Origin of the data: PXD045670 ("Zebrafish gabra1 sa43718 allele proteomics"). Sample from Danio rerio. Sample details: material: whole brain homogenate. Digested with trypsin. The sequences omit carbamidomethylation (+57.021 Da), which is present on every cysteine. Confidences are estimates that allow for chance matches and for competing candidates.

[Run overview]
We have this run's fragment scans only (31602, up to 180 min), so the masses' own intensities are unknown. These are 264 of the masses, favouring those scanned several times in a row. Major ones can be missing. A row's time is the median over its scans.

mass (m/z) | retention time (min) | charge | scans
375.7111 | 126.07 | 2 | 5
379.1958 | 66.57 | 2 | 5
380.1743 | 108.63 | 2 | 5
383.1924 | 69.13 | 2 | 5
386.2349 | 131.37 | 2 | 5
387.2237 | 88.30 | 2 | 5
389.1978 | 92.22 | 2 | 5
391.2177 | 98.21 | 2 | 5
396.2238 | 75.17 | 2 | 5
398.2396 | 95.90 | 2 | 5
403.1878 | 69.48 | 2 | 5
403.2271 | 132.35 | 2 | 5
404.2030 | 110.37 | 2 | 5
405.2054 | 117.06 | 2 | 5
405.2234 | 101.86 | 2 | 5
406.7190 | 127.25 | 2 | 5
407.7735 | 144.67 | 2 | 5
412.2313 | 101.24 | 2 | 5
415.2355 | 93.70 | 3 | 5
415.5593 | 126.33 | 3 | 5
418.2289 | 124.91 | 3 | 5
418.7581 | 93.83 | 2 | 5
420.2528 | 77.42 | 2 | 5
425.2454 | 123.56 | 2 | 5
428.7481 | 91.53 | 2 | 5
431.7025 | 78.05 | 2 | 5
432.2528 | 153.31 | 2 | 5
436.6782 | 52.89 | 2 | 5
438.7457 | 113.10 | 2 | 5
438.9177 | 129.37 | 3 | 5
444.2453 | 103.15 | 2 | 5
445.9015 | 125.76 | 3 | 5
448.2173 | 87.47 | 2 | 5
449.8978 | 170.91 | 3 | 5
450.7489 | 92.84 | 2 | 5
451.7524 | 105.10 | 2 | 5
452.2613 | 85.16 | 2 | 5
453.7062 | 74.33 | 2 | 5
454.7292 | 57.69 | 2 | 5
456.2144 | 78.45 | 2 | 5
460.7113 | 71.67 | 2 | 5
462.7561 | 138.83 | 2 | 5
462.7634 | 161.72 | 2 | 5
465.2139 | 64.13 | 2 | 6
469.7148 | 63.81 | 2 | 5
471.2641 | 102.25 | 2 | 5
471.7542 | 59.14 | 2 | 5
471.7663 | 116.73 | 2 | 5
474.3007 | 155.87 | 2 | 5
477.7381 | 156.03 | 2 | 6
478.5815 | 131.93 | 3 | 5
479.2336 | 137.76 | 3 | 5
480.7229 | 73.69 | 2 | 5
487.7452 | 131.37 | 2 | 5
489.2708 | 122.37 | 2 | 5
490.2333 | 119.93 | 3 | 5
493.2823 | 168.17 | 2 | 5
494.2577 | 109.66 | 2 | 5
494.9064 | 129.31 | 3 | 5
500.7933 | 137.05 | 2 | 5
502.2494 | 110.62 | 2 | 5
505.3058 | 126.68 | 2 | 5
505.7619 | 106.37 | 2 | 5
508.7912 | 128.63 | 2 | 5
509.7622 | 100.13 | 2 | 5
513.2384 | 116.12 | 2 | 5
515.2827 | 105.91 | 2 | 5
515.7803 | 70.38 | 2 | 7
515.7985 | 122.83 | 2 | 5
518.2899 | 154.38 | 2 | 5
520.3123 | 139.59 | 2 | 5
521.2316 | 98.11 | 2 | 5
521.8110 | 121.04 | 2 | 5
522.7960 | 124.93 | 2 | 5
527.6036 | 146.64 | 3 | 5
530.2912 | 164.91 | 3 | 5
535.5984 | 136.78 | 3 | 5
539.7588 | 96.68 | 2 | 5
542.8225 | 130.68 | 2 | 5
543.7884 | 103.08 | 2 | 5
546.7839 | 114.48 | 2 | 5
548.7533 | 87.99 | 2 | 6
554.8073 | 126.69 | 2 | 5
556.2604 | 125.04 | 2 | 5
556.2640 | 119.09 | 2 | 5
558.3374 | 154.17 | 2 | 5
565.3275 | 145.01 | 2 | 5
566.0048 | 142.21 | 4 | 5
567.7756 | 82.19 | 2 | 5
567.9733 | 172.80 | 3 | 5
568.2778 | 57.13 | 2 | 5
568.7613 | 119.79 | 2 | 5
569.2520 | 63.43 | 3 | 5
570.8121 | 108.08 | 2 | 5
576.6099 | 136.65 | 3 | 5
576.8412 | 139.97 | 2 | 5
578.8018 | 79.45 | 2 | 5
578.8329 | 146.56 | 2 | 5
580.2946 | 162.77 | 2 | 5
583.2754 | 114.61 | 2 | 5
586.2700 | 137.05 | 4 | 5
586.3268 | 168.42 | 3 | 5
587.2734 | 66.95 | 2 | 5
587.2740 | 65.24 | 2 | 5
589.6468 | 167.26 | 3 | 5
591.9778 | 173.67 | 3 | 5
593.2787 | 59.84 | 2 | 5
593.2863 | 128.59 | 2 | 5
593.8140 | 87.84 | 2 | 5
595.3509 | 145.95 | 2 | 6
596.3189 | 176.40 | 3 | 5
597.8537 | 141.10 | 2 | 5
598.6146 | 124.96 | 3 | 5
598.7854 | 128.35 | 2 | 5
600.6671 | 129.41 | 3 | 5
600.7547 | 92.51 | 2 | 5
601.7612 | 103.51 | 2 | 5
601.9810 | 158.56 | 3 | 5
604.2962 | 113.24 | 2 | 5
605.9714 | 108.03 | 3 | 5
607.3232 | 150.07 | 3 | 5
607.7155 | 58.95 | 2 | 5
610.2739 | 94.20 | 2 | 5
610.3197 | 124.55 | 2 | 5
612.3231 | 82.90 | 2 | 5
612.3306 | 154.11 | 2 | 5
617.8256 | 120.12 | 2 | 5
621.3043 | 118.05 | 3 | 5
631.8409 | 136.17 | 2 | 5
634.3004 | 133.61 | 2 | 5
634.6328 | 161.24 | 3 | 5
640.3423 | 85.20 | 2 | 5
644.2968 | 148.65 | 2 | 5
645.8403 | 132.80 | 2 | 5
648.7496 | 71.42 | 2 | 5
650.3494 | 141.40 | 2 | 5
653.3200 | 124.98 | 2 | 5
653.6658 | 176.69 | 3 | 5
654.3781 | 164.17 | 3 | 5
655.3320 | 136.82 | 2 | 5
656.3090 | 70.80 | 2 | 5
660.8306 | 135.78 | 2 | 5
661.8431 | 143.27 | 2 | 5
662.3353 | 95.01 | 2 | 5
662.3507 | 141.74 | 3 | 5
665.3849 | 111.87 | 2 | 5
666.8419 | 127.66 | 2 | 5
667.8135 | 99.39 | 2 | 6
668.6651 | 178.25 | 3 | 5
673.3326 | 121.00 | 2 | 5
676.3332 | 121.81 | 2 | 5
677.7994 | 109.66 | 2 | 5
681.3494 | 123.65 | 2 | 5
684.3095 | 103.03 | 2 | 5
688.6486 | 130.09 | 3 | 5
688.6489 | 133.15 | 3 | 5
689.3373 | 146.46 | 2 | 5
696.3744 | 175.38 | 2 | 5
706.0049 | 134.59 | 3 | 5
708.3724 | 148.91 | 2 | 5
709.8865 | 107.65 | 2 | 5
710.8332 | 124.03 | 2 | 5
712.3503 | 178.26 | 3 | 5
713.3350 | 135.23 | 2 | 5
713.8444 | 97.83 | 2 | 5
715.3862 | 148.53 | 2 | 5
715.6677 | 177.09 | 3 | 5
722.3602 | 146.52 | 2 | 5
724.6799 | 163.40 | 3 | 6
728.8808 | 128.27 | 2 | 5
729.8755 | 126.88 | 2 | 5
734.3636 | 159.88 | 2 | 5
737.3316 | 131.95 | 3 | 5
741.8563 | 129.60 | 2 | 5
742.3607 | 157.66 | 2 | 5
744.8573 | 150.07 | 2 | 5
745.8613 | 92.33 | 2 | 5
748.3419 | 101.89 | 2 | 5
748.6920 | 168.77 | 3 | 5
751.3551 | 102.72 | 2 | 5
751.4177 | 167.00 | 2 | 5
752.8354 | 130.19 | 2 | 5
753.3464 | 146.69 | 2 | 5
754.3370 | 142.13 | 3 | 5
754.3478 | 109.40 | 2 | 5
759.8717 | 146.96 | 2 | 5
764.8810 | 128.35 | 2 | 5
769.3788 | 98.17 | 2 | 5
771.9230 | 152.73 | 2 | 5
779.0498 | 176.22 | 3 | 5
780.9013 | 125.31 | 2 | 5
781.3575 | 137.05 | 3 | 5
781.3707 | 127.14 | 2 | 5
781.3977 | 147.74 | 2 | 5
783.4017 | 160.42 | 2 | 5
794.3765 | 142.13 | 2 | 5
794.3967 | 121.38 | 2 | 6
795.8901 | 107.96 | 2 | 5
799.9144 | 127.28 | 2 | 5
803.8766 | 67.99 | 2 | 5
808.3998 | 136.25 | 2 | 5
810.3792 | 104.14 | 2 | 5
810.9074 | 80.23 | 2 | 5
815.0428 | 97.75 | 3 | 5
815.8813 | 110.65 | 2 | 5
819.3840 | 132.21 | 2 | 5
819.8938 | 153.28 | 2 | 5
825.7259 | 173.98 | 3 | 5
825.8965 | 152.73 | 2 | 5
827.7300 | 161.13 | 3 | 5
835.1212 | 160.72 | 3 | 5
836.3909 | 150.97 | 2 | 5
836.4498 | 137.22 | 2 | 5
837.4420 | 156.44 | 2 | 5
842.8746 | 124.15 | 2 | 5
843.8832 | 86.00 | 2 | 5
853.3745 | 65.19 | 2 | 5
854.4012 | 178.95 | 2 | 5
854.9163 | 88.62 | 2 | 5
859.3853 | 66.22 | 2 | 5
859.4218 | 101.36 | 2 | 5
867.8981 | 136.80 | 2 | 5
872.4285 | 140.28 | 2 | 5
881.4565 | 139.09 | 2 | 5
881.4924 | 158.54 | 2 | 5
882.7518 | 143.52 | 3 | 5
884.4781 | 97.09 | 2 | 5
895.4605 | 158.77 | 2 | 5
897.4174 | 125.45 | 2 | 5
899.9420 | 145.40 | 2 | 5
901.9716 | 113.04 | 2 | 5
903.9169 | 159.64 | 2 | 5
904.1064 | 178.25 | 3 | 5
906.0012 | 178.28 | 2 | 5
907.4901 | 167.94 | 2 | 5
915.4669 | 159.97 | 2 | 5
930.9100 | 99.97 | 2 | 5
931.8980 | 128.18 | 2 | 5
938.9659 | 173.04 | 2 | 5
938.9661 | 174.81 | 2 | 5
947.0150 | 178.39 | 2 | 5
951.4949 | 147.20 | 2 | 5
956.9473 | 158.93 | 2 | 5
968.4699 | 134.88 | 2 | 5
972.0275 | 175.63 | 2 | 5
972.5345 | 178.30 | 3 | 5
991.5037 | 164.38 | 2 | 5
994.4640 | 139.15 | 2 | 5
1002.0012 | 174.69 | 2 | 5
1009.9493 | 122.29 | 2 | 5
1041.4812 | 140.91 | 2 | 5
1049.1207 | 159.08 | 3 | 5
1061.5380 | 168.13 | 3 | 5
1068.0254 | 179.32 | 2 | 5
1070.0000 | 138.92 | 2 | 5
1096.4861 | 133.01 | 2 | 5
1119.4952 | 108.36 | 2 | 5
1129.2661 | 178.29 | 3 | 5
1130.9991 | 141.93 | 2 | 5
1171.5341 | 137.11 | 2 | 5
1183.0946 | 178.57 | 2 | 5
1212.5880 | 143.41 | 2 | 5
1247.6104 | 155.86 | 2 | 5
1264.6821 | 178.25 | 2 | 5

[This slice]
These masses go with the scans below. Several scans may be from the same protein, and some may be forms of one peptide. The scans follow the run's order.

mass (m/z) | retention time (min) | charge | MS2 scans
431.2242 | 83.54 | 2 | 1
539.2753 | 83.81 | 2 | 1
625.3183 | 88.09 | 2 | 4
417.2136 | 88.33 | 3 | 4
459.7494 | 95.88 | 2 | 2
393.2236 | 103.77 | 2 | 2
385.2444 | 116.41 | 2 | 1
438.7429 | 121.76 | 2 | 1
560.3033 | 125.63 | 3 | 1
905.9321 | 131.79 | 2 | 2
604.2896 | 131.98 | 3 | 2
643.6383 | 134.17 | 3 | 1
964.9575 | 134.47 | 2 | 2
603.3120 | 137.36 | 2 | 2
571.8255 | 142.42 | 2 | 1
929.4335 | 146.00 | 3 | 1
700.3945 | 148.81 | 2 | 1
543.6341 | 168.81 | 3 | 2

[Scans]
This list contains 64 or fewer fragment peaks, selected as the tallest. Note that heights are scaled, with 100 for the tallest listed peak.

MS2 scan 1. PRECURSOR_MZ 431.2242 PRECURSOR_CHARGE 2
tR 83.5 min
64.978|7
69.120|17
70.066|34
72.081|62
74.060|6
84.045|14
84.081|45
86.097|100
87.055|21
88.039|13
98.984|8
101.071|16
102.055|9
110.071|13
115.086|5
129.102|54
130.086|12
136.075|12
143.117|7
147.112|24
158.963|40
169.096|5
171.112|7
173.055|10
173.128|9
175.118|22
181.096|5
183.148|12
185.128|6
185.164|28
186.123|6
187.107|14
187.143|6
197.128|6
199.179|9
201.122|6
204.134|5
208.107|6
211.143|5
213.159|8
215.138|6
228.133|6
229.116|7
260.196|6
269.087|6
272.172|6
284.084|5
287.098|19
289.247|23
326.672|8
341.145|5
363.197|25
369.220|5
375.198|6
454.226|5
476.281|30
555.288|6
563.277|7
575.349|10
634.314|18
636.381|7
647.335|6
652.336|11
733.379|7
Top candidate: DGNVITSR
Certainty: 0.99
Protein: Parkinson disease protein 7 homolog (park7, Q5XJ36)
Identified fragments: 72.081 is immonium V, 74.060 is immonium T, 86.097 is immonium L/I, 87.055 is immonium N, 88.039 is a1, 173.055 is b2, 175.118 is y1, 269.087 is b3-H2O, 287.098 is b3, 363.197 is y3, 476.281 is y4, 575.349 is y5

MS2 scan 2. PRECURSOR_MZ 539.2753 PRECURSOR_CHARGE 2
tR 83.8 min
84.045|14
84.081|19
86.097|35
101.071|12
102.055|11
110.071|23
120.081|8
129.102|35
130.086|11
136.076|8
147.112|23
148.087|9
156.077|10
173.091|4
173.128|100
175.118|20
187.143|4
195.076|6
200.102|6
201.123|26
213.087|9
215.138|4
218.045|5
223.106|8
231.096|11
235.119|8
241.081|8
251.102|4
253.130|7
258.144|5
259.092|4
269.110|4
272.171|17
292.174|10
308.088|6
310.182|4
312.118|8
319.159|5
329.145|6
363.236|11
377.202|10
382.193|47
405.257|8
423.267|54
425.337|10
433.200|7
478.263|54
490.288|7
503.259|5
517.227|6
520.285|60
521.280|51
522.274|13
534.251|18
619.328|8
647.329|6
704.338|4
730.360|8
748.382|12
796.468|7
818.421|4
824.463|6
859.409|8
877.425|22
Top candidate: TVETITNGDK
Certainty: 0.99
Protein: Neurofilament medium chain b (nefmb, B0S553)
Identified fragments: 84.045 is immonium E-H2O, 84.081 is immonium K-NH3, 86.097 is immonium L/I, 102.055 is immonium E, 129.102 is y1-H2O, 130.086 is y1-NH3, 147.112 is y1, 173.128 is a2, 201.123 is b2, 319.159 is y3, 433.200 is y4, 517.227 is y5-NH3, 534.251 is y5, 647.329 is y6, 748.382 is y7, 859.409 is y8-H2O, 877.425 is y8

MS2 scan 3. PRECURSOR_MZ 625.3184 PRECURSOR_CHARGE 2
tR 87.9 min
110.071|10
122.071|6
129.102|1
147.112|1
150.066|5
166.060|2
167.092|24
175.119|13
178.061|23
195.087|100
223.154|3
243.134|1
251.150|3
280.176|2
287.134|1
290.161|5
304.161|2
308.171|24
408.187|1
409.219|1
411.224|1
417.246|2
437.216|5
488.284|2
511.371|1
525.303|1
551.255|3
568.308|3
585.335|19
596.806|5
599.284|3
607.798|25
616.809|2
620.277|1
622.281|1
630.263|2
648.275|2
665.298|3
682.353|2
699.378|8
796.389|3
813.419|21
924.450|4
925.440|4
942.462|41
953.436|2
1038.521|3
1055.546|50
Top candidate: GHLENNPALER
Certainty: 0.99
Protein: Large ribosomal subunit protein uL10 (rplp0, Q9PV90)
Identified fragments: 110.071 is immonium H, 167.092 is a2, 175.119 is y1, 195.087 is b2, 223.154 is int. HL-CO, 243.134 is int. LE, 251.150 is int. HL, 280.176 is a3, 287.134 is y2-NH3, 290.161 is b3-H2O, 304.161 is y2, 308.171 is b3, 409.219 is a4, 411.224 is int. PALE, 417.246 is y3, 437.216 is b4, 488.284 is y4, 551.255 is b5, 568.308 is y5-NH3, 585.335 is y5, 596.806 is y10++, 616.809 is precursor-NH3++, 648.275 is b6-NH3, 665.298 is b6, 682.353 is y6-NH3, 699.378 is y6, 796.389 is y7-NH3, 813.419 is y7, 924.450 is y8-H2O, 925.440 is y8-NH3, 942.462 is y8, 1038.521 is y9-NH3, 1055.546 is y9

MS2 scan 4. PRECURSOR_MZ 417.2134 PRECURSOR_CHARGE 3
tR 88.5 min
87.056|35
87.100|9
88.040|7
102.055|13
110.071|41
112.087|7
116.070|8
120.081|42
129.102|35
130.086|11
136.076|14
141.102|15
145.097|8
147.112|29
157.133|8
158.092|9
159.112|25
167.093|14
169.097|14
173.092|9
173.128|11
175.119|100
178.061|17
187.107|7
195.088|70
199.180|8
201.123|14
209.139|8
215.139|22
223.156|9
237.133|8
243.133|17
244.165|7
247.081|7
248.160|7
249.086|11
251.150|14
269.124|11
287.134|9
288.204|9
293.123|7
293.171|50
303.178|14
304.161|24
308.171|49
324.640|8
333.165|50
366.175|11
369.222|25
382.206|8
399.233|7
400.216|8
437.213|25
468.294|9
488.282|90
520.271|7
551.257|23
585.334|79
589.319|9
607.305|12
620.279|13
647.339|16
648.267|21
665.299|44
The same neutral mass as scan 3, at another charge. The peaks in common include that scan's b3, b4, b5, b6, y1, y2, y4 and y5.
Top candidate: GHLENNPALER
Certainty: 0.99
Protein: Large ribosomal subunit protein uL10 (rplp0, Q9PV90)
Identified fragments: 87.056 is immonium N, 102.055 is immonium E, 110.071 is immonium H, 112.087 is immonium R-NH3, 141.102 is int. PA-CO, 158.092 is y1-NH3, 167.093 is a2, 169.097 is int. PA, 175.119 is y1, 195.088 is b2, 215.139 is int. LE-CO, 223.156 is int. HL-CO, 243.133 is int. LE, 251.150 is int. HL, 287.134 is y2-NH3, 293.171 is y5++, 304.161 is y2, 308.171 is b3, 324.640 is b6-NH3++, 399.233 is y3-H2O, 400.216 is y3-NH3, 437.213 is b4, 488.282 is y4, 551.257 is b5, 585.334 is y5, 648.267 is b6-NH3, 665.299 is b6

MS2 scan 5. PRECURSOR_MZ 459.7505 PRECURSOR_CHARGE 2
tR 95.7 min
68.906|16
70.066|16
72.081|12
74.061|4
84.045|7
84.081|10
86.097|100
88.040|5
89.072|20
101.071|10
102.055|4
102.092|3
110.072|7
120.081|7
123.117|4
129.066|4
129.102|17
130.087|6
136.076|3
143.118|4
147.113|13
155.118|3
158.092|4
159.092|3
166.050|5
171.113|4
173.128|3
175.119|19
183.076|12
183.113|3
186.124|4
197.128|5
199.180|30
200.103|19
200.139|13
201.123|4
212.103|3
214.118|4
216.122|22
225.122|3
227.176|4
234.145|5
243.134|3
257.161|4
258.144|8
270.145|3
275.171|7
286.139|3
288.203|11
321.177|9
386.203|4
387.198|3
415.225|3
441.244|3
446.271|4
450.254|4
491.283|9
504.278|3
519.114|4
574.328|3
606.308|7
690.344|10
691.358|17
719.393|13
Top candidate: AQLDGLSSK
Certainty: 0.99
Protein: Neurofilament medium chain b (nefmb, B0S553)
Identified fragments: 84.045 is immonium Q-NH3, 84.081 is immonium K-NH3, 86.097 is immonium L/I, 88.040 is immonium D, 101.071 is immonium Q, 129.102 is y1-H2O, 130.087 is y1-NH3, 147.113 is y1, 183.076 is b2-NH3, 200.103 is b2, 234.145 is y2, 258.144 is int. GLS, 286.139 is int. LDG, 321.177 is y3, 415.225 is y8-H2O++, 491.283 is y5, 606.308 is y6, 719.393 is y7

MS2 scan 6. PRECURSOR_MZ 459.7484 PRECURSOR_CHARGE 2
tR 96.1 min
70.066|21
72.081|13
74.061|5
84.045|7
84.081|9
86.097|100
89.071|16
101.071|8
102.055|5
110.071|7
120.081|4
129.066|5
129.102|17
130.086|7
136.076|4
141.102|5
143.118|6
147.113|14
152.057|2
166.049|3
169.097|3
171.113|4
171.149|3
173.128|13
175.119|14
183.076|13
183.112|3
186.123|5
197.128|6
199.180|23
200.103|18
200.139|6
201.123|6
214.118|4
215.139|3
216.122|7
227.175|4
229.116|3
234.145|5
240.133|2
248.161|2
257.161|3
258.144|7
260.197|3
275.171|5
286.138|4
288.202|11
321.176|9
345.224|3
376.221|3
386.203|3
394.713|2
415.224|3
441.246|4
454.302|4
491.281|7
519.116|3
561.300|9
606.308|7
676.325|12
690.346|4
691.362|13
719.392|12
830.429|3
Same precursor as scan 5 and at about the same time. Recurring here: scan 5's b2, y1, y2, y3, y5, y6 and y7.
Top candidate: AQLDGLSSK
Certainty: 0.99
Protein: Neurofilament medium chain b (nefmb, B0S553)
Identified fragments: 84.045 is immonium Q-NH3, 84.081 is immonium K-NH3, 86.097 is immonium L/I, 101.071 is immonium Q, 129.102 is y1-H2O, 130.086 is y1-NH3, 147.113 is y1, 183.076 is b2-NH3, 200.103 is b2, 234.145 is y2, 240.133 is int. GLS-H2O, 258.144 is int. GLS, 286.138 is int. LDG, 321.176 is y3, 415.224 is y8-H2O++, 491.281 is y5, 606.308 is y6, 719.392 is y7, 830.429 is y8-NH3

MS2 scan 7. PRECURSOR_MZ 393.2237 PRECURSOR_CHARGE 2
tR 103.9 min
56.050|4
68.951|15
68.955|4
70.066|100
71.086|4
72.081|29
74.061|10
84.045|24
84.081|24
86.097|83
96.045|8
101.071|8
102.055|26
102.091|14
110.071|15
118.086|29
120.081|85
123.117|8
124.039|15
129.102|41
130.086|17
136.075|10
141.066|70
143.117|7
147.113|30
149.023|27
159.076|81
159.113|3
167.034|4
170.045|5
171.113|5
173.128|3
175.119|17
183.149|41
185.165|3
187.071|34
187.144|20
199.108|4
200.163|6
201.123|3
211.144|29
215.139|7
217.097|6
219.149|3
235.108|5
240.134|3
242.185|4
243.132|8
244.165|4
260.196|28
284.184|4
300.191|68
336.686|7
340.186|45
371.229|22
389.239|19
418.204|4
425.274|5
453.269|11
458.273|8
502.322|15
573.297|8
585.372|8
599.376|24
Top candidate: GEPIELK
Certainty: 0.85
Close rivals: another sequence or form [0.15]
Protein: Aquaporin-0a (mipa, Q6DEI6)
Identified fragments: 70.066 is immonium P, 84.045 is immonium E-H2O, 84.081 is immonium K-NH3, 86.097 is immonium L/I, 102.055 is immonium E, 129.102 is y1-H2O, 130.086 is y1-NH3, 147.113 is y1, 159.076 is a2, 183.149 is int. PI-CO, 187.071 is b2, 211.144 is int. PI, 215.139 is int. IE-CO, 242.185 is y2-H2O, 243.132 is int. IE, 260.196 is y2, 300.191 is y5++, 340.186 is int. EPI, 371.229 is y3-H2O, 389.239 is y3, 453.269 is int. PIEL, 502.322 is y4, 599.376 is y5

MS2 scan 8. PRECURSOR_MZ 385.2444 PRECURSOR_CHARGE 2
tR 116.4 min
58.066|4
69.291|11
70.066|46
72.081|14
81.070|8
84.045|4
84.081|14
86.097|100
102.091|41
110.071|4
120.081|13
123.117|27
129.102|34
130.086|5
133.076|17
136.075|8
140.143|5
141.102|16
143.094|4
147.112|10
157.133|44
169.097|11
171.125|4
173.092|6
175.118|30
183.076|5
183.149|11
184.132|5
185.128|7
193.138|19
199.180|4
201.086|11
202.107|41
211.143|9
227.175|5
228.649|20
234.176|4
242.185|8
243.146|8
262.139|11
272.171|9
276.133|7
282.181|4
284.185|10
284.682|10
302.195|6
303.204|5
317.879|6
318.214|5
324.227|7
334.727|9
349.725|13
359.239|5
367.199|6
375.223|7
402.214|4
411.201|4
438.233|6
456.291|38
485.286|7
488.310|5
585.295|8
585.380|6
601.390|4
Top candidate: APLILKD
Certainty: 0.95
Protein: Parkinson disease protein 7 homolog (park7, Q5XJ36) (or a close relative)
Identified fragments: 70.066 is immonium P, 84.081 is immonium K-NH3, 86.097 is immonium L/I, 141.102 is a2, 169.097 is b2, 262.139 is y2, 282.181 is b3, 324.227 is int. PLI, 349.725 is y6++, 375.223 is y3, 488.310 is y4, 601.390 is y5

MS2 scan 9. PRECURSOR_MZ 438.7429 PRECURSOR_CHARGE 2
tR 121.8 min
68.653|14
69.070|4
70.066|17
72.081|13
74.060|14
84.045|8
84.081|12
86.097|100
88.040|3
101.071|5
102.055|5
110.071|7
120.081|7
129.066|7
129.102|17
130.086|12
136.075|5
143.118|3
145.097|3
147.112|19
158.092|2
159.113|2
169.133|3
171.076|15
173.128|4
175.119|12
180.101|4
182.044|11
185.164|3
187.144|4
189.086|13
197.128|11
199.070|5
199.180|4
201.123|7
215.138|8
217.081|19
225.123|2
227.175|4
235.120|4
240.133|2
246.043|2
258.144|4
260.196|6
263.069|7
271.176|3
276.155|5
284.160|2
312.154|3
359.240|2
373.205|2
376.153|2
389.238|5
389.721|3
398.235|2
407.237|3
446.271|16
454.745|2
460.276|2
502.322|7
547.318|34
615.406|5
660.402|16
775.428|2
Top candidate: TDITSALR
Certainty: 0.99
Protein: Neurofilament medium chain b (nefmb, B0S553)
Identified fragments: 74.060 is a1, 86.097 is immonium L/I, 88.040 is immonium D, 158.092 is y1-NH3, 175.119 is y1, 187.144 is int. IT-CO, 189.086 is a2, 197.128 is int. IT-H2O, 199.070 is b2-H2O, 215.138 is int. IT, 217.081 is b2, 271.176 is y2-NH3, 312.154 is b3-H2O, 359.240 is y3, 373.205 is int. ITSA, 446.271 is y4, 547.318 is y5, 660.402 is y6, 775.428 is y7

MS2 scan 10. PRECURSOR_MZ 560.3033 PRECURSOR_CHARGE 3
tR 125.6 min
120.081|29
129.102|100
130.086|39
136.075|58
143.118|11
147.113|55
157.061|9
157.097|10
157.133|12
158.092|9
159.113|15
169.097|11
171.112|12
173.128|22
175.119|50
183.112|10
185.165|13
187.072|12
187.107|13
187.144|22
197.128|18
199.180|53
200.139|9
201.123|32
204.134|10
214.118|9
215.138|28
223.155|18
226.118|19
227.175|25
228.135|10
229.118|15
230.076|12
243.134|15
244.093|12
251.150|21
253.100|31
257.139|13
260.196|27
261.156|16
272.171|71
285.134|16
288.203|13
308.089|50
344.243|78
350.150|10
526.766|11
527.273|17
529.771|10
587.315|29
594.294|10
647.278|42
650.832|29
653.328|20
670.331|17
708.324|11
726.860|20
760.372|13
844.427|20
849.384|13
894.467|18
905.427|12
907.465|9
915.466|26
Top candidate: ILLSEAHADLQANQR
Certainty: 0.90
Protein: Gem (nuclear organelle)-associated protein 5 (gemin5, E9QH84)
Identified fragments: 158.092 is y1-NH3, 175.119 is y1, 199.180 is a2, 227.175 is b2, 526.766 is y9++, 587.315 is b11-H2O++, 726.860 is y13++, 844.427 is y7, 915.466 is y8

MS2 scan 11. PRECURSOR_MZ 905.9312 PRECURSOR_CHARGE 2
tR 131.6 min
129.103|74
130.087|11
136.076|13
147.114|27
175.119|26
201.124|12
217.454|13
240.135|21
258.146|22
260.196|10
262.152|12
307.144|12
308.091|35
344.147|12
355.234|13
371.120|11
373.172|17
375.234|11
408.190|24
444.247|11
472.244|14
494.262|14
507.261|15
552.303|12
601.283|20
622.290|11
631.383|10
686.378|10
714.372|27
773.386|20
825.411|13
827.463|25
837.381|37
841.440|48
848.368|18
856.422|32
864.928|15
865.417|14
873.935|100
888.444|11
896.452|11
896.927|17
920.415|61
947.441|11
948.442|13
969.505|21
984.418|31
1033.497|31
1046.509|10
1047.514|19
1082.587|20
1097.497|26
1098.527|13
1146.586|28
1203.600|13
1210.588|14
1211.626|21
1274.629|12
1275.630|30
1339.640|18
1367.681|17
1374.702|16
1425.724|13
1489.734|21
Top candidate: KEDVELIM[+15.9949]GEM[+15.9949]EISR
Certainty: 0.99
Protein: Huntingtin-interacting protein K (hypk, B1WB51)
Identified fragments: 175.119 is y1, 240.135 is b2-H2O, 258.146 is b2, 262.152 is y2, 344.147 is int. EDV, 373.172 is b3, 375.234 is y3, 444.247 is a4, 472.244 is b4, 507.261 is b9-H2O++, 601.283 is b5, 686.378 is a6, 714.372 is b6, 773.386 is y7-CH4SO, 827.463 is b7, 837.381 is y7, 873.935 is precursor-CH4SO++, 896.927 is precursor-H2O++, 920.415 is y8-CH4SO, 984.418 is y8, 1033.497 is y9-CH4SO, 1097.497 is y9, 1146.586 is y10-CH4SO, 1210.588 is y10, 1275.630 is y11-CH4SO, 1339.640 is y11, 1374.702 is y12-CH4SO, 1489.734 is y13-CH4SO

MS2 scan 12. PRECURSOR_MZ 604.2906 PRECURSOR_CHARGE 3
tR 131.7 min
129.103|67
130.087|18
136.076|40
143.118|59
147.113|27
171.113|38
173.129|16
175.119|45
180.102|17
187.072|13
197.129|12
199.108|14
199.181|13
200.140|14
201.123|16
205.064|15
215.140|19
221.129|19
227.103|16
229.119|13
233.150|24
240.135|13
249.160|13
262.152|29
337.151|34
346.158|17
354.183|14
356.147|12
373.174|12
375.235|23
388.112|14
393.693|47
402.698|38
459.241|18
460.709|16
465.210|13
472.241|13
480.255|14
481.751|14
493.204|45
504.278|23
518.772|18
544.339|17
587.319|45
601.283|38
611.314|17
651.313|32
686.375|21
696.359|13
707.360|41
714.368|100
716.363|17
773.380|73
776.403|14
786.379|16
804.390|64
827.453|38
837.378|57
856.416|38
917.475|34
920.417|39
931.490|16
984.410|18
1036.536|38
Same neutral mass as scan 11, at another charge and at about the same time. Shared peaks include that scan's b5, b6, b7, y1, y2, y3, y7 and y8.
Top candidate: KEDVELIM[+15.9949]GEM[+15.9949]EISR
Certainty: 0.99
Protein: Huntingtin-interacting protein K (hypk, B1WB51)
Identified fragments: 175.119 is y1, 240.135 is b2-H2O, 262.152 is y2, 356.147 is b3-NH3, 373.174 is b3, 375.235 is y3, 472.241 is b4, 504.278 is y4, 587.319 is y5-CH4SO, 601.283 is b5, 651.313 is y5, 686.375 is a6, 696.359 is b6-H2O, 714.368 is b6, 716.363 is y6-CH4SO, 773.380 is y7-CH4SO, 827.453 is b7, 837.378 is y7, 920.417 is y8-CH4SO, 984.410 is y8

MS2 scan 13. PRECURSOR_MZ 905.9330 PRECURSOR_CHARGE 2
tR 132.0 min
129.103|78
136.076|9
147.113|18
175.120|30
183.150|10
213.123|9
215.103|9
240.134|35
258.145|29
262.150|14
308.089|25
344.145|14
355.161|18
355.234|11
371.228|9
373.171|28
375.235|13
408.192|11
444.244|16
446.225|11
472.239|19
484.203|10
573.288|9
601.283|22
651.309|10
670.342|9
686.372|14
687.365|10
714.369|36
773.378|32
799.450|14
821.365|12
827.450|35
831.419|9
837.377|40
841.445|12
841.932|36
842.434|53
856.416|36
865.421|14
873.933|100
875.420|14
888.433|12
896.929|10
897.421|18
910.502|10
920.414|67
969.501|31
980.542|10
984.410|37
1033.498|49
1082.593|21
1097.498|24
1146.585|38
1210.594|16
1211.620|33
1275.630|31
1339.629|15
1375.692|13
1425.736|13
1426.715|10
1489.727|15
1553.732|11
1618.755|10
The same neutral mass as scan 12, in a different charge state and at about the same time. The peaks in common include that scan's b6, b7, y1, y2, y3, y5, y7 and y8.
Top candidate: KEDVELIM[+15.9949]GEM[+15.9949]EISR
Certainty: 0.99
Protein: Huntingtin-interacting protein K (hypk, B1WB51)
Identified fragments: 175.120 is y1, 240.134 is b2-H2O, 258.145 is b2, 262.150 is y2, 344.145 is int. EDV, 355.161 is b3-H2O, 373.171 is b3, 375.235 is y3, 444.244 is a4, 472.239 is b4, 484.203 is y8-NH3++, 573.288 is a5, 601.283 is b5, 651.309 is y5, 686.372 is a6, 714.369 is b6, 773.378 is y7-CH4SO, 827.450 is b7, 837.377 is y7, 873.933 is precursor-CH4SO++, 896.929 is precursor-H2O++, 897.421 is precursor-NH3++, 920.414 is y8-CH4SO, 984.410 is y8, 1033.498 is y9-CH4SO, 1097.498 is y9, 1146.585 is y10-CH4SO, 1210.594 is y10, 1275.630 is y11-CH4SO, 1339.629 is y11, 1489.727 is y13-CH4SO, 1553.732 is y13, 1618.755 is y14-CH4SO

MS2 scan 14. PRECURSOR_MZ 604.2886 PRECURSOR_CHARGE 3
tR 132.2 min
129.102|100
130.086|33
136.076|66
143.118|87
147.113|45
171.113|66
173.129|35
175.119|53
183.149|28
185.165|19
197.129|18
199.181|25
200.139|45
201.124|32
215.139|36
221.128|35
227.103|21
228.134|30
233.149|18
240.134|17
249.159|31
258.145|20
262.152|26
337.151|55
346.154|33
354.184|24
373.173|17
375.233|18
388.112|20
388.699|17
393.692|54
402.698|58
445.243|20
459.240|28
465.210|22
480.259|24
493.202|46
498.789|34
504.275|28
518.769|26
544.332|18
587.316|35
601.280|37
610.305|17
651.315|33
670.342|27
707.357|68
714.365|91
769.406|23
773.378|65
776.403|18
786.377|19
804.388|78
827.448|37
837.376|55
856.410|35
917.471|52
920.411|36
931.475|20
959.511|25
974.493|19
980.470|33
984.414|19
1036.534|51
The same neutral mass as scan 11, at another charge. The peaks in common include scan 11's b5, b6, b7, y1, y2, y3, y7 and y8.
Top candidate: KEDVELIM[+15.9949]GEM[+15.9949]EISR
Certainty: 0.99
Protein: Huntingtin-interacting protein K (hypk, B1WB51)
Identified fragments: 175.119 is y1, 240.134 is b2-H2O, 258.145 is b2, 262.152 is y2, 373.173 is b3, 375.233 is y3, 504.275 is y4, 587.316 is y5-CH4SO, 601.280 is b5, 651.315 is y5, 714.365 is b6, 773.378 is y7-CH4SO, 827.448 is b7, 837.376 is y7, 920.411 is y8-CH4SO, 974.493 is b8, 984.414 is y8

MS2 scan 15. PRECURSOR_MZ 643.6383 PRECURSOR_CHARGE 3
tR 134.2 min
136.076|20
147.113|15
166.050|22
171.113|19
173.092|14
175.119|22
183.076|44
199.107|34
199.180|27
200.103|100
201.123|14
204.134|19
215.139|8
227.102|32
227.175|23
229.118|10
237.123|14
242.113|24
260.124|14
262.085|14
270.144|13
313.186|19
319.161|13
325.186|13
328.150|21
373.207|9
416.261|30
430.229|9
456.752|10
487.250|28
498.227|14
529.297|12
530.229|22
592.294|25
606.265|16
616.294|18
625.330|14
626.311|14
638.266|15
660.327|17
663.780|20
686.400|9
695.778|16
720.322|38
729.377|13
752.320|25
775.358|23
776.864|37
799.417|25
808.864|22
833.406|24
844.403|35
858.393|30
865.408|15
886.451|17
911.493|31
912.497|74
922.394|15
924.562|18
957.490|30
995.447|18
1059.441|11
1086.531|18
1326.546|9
Top candidate: AQILLDTDHM[+15.9949]DEDLQR
Certainty: 0.99
Protein: Neurofilament medium chain b (nefmb, B0S553)
Identified fragments: 175.119 is y1, 183.076 is b2-NH3, 200.103 is b2, 313.186 is b3, 416.261 is y3, 498.227 is y8-CH4SO++, 530.229 is y8++, 606.265 is y10-CH4SO++, 638.266 is y10++, 660.327 is y5, 663.780 is y11-CH4SO++, 695.778 is y11++, 720.322 is y12-CH4SO++, 752.320 is y12++, 775.358 is y6, 776.864 is y13-CH4SO++, 808.864 is y13++, 833.406 is y14-CH4SO++, 858.393 is y7-CH4SO, 865.408 is y14++, 922.394 is y7, 995.447 is y8-CH4SO, 1059.441 is y8, 1326.546 is y11-CH4SO
Probably mixed in: TPELDIEGPEGK (2+), giving 147.113 is y1, 199.107 is b2, 204.134 is y2, 328.150 is b3, 430.229 is y4, 487.250 is y5, 616.294 is y6, 729.377 is y7, 844.403 is y8, 957.490 is y9, 1086.531 is y10

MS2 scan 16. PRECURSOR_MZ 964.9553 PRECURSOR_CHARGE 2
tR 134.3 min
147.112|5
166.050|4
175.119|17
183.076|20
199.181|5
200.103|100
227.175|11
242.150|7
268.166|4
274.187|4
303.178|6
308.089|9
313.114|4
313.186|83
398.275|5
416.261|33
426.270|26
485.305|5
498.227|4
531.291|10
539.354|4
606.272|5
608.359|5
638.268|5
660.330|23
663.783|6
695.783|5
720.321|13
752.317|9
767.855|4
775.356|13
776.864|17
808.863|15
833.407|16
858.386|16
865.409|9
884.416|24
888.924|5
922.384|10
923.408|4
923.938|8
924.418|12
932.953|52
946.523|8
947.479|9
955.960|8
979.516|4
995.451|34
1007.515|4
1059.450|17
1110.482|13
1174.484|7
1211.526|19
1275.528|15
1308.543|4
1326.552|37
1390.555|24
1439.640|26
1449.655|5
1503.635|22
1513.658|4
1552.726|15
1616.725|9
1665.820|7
Same neutral mass as scan 15, in a different charge state and at about the same time. Shared peaks include scan 15's y6, y7, y8, y10++, y11++, y12++, y13++ and y14++.
Top candidate: AQILLDTDHM[+15.9949]DEDLQR
Certainty: 0.99
Protein: Neurofilament medium chain b (nefmb, B0S553)
Identified fragments: 175.119 is y1, 183.076 is b2-NH3, 199.181 is int. IL-CO, 200.103 is b2, 227.175 is int. IL, 242.150 is int. QI, 303.178 is y2, 313.186 is b3, 398.275 is a4, 416.261 is y3, 426.270 is b4, 531.291 is y4, 539.354 is b5, 606.272 is y10-CH4SO++, 638.268 is y10++, 660.330 is y5, 663.783 is y11-CH4SO++, 695.783 is y11++, 720.321 is y12-CH4SO++, 752.317 is y12++, 775.356 is y6, 776.864 is y13-CH4SO++, 808.863 is y13++, 833.407 is y14-CH4SO++, 865.409 is y14++, 922.384 is y7, 932.953 is precursor-CH4SO++, 979.516 is a9, 995.451 is y8-CH4SO, 1007.515 is b9, 1059.450 is y8, 1110.482 is y9-CH4SO, 1174.484 is y9, 1211.526 is y10-CH4SO, 1275.528 is y10, 1326.552 is y11-CH4SO, 1390.555 is y11, 1439.640 is y12-CH4SO, 1449.655 is b13-CH4SO, 1503.635 is y12, 1513.658 is b13, 1552.726 is y13-CH4SO, 1616.725 is y13

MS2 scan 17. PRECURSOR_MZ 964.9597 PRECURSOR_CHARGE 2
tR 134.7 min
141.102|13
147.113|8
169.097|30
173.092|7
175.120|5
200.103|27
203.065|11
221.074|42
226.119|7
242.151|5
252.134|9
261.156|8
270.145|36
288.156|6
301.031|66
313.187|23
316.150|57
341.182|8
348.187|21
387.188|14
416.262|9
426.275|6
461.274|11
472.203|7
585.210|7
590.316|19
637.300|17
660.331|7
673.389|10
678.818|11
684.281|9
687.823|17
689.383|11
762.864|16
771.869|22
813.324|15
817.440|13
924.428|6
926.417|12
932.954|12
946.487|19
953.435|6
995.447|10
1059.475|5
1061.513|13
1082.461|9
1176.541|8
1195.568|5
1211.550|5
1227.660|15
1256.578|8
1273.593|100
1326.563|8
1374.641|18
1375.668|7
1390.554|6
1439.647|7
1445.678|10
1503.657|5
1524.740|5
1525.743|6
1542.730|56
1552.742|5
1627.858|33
The same precursor as scan 16 and at about the same time. Shared peaks include scan 16's b2, b3, b4, y1, y3, y5 and y11.
Top candidate: AQILLDTDHM[+15.9949]DEDLQR
Certainty: 0.90
Protein: Neurofilament medium chain b (nefmb, B0S553)
Identified fragments: 175.120 is y1, 200.103 is b2, 313.187 is b3, 416.262 is y3, 426.275 is b4, 660.331 is y5, 932.954 is precursor-CH4SO++, 1326.563 is y11-CH4SO, 1390.554 is y11, 1439.647 is y12-CH4SO

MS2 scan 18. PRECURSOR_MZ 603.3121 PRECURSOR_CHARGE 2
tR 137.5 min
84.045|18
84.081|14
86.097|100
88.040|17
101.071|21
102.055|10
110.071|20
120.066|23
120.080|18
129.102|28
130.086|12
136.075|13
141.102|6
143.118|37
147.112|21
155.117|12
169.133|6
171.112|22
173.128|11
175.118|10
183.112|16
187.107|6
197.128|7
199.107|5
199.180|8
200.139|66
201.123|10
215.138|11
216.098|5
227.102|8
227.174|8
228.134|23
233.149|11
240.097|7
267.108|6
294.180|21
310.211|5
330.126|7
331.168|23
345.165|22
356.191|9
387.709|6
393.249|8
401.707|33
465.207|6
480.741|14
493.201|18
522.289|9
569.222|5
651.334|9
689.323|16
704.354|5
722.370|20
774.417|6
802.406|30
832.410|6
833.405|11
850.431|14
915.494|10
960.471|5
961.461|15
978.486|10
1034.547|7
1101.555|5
Top candidate: NLQQAEEVFK
Certainty: 0.99
Protein: Neurofilament medium chain b (nefmb, B0S553)
Identified fragments: 84.045 is immonium E-H2O, 84.081 is immonium K-NH3, 86.097 is immonium L/I, 101.071 is immonium Q, 102.055 is immonium E, 120.080 is immonium F, 129.102 is y1-H2O, 130.086 is y1-NH3, 147.112 is y1, 200.139 is a2, 228.134 is b2, 294.180 is y2, 330.126 is int. AEE, 356.191 is b3, 393.249 is y3, 480.741 is y8-H2O++, 522.289 is y4, 651.334 is y5, 704.354 is y6-H2O, 722.370 is y6, 832.410 is y7-H2O, 833.405 is y7-NH3, 850.431 is y7, 960.471 is y8-H2O, 961.461 is y8-NH3, 978.486 is y8

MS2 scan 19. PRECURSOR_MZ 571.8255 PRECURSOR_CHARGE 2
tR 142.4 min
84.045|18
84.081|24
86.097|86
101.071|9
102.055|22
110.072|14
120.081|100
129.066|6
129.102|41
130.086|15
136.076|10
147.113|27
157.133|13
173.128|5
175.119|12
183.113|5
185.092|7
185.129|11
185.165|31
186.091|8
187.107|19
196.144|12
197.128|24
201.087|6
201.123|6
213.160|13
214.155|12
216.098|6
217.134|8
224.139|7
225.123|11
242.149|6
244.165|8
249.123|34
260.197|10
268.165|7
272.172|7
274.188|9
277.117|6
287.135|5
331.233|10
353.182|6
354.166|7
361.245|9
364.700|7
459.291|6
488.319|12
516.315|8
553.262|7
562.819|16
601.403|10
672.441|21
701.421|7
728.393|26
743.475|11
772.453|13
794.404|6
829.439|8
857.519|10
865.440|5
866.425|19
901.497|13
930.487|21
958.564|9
Top candidate: QLEAEIQALK
Certainty: 0.99
Protein: Neurofilament medium chain b (nefmb, B0S553)
Identified fragments: 84.045 is immonium E-H2O, 84.081 is immonium K-NH3, 86.097 is immonium L/I, 101.071 is a1, 102.055 is immonium E, 129.102 is y1-H2O, 130.086 is y1-NH3, 147.113 is y1, 214.155 is a2, 224.139 is b2-H2O, 225.123 is b2-NH3, 242.149 is b2, 260.197 is y2, 331.233 is y3, 353.182 is b3-H2O, 354.166 is b3-NH3, 459.291 is y4, 553.262 is b5-H2O, 562.819 is precursor-H2O++, 701.421 is y6, 772.453 is y7, 794.404 is b7-H2O, 865.440 is b8-H2O, 866.425 is b8-NH3, 901.497 is y8
Probably mixed in: LATNAAITVLR (2+), giving 175.119 is y1, 185.129 is b2, 488.319 is y4, 601.403 is y5, 672.441 is y6, 743.475 is y7, 857.519 is y8, 958.564 is y9

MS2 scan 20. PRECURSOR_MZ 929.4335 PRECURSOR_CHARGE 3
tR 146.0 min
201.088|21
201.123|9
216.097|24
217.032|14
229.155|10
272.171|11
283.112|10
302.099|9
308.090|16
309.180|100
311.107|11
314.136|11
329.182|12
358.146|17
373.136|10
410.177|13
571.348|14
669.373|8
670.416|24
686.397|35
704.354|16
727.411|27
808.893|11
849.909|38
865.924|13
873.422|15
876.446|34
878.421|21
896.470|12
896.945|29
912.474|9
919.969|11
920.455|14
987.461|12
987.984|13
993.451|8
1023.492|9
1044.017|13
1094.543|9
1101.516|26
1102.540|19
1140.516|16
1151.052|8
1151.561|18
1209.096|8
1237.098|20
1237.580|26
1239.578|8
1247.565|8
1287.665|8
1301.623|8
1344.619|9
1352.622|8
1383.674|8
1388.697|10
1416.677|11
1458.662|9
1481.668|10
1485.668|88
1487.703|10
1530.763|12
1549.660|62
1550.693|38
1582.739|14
Top candidate: [+42.0106]-AAEGDVDLDLEAEENCTGKPTEKPR
Certainty: 0.99
Protein: Huntingtin-interacting protein K (hypk, B1WB51)
Identified fragments: 272.171 is y2, 314.136 is b3, 727.411 is y6, 808.893 is y14++, 873.422 is y15++, 987.461 is y17++, 1044.017 is y18++, 1101.516 is y19++, 1151.052 is y20++, 1151.561 is y20++ isotope, 1237.098 is y22++, 1287.665 is y11, 1301.623 is y23++, 1416.677 is y12

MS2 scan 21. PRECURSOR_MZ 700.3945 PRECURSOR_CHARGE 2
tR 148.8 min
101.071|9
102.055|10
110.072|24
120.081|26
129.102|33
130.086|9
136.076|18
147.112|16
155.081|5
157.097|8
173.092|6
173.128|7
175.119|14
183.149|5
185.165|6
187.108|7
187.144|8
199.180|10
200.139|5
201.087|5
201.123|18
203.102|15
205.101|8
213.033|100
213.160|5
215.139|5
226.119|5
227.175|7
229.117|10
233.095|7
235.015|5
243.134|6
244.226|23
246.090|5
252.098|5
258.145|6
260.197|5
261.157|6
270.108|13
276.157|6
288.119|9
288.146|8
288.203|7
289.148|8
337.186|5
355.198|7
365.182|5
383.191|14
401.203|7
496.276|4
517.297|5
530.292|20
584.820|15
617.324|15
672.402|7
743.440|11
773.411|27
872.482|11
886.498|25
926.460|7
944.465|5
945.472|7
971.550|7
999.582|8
Top candidate: EASLILGVSPTANK
Certainty: 0.99
Protein: Mitochondrial import inner membrane translocase subunit TIM14 (dnajc19, Q6PBT7)
Identified fragments: 102.055 is a1, 129.102 is y1-H2O, 130.086 is y1-NH3, 147.112 is y1, 173.092 is a2, 201.087 is b2, 261.157 is y2, 270.108 is b3-H2O, 288.119 is b3, 383.191 is b4-H2O, 401.203 is b4, 496.276 is b5-H2O, 530.292 is y5, 617.324 is y6, 773.411 is y8, 886.498 is y9, 999.582 is y10

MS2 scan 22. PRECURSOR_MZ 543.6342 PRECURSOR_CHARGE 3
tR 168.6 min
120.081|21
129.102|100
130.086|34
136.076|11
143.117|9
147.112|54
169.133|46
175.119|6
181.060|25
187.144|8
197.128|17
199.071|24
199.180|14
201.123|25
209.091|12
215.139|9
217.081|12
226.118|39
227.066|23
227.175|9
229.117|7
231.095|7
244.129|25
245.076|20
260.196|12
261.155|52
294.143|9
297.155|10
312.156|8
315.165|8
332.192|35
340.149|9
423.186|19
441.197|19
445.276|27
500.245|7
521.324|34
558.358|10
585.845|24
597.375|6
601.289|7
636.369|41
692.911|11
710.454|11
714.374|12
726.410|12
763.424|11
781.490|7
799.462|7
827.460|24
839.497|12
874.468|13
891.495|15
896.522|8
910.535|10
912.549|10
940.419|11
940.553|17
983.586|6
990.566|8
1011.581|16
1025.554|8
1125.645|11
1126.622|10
Top candidate: EDLTEVRDLLLANK
Certainty: 0.99
Protein: Large ribosomal subunit protein uL10 (rplp0, Q9PV90)
Identified fragments: 129.102 is y1-H2O, 130.086 is y1-NH3, 147.112 is y1, 217.081 is a2, 227.066 is b2-H2O, 244.129 is y2-NH3, 245.076 is b2, 261.155 is y2, 315.165 is y3-NH3, 332.192 is y3, 340.149 is b3-H2O, 441.197 is b4-H2O, 445.276 is y4, 500.245 is int. EVRD, 521.324 is y9++, 558.358 is y5, 585.845 is y10++, 636.369 is y11++, 692.911 is y12++

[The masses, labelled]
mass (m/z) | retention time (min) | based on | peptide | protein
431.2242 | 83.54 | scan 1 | DGNVITSR | park7
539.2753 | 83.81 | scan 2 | TVETITNGDK | nefmb
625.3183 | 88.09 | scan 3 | GHLENNPALER | rplp0
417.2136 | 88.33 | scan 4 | GHLENNPALER | rplp0
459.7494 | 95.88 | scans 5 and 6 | AQLDGLSSK | nefmb
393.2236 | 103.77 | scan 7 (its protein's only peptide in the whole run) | GEPIELK | mipa (rests on one peptide)
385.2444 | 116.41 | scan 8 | APLILKD | park7 (or a close relative)
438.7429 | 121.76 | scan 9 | TDITSALR | nefmb
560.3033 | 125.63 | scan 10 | ILLSEAHADLQANQR | gemin5
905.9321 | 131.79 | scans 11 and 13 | KEDVELIM[+15.9949]GEM[+15.9949]EISR | hypk
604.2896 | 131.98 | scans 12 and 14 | KEDVELIM[+15.9949]GEM[+15.9949]EISR | hypk
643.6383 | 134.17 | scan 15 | AQILLDTDHM[+15.9949]DEDLQR | nefmb
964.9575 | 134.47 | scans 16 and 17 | AQILLDTDHM[+15.9949]DEDLQR | nefmb
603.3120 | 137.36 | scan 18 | NLQQAEEVFK | nefmb
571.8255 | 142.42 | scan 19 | QLEAEIQALK | nefmb
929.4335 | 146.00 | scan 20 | [+42.0106]-AAEGDVDLDLEAEENCTGKPTEKPR | hypk
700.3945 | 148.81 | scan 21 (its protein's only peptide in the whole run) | EASLILGVSPTANK | dnajc19 (rests on one peptide)
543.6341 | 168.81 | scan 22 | EDLTEVRDLLLANK | rplp0

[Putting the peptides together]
- Scans 1 and 8: 2 peptides of Parkinson disease protein 7 homolog (park7, Q5XJ36). These scans cover residues 149-156 and 183-189 of its 189 residues. 1 of the peptides could also come from a close relative.
- Scans 2, 5, 6, 9, 15, 16, 17, 18 and 19: 6 peptides of Neurofilament medium chain b (nefmb, B0S553). These scans cover residues 101-110, 142-157, 238-245, 249-267 and 666-675 of its 717 residues.
- Scans 3, 4 and 22: 2 peptides of Large ribosomal subunit protein uL10 (rplp0, Q9PV90). These scans cover residues 67-77 and 93-106 of its 319 residues.
- Scans 11, 12, 13, 14 and 20: 2 peptides of Huntingtin-interacting protein K (hypk, B1WB51). These scans cover residues 2-26 and 84-98 of its 121 residues.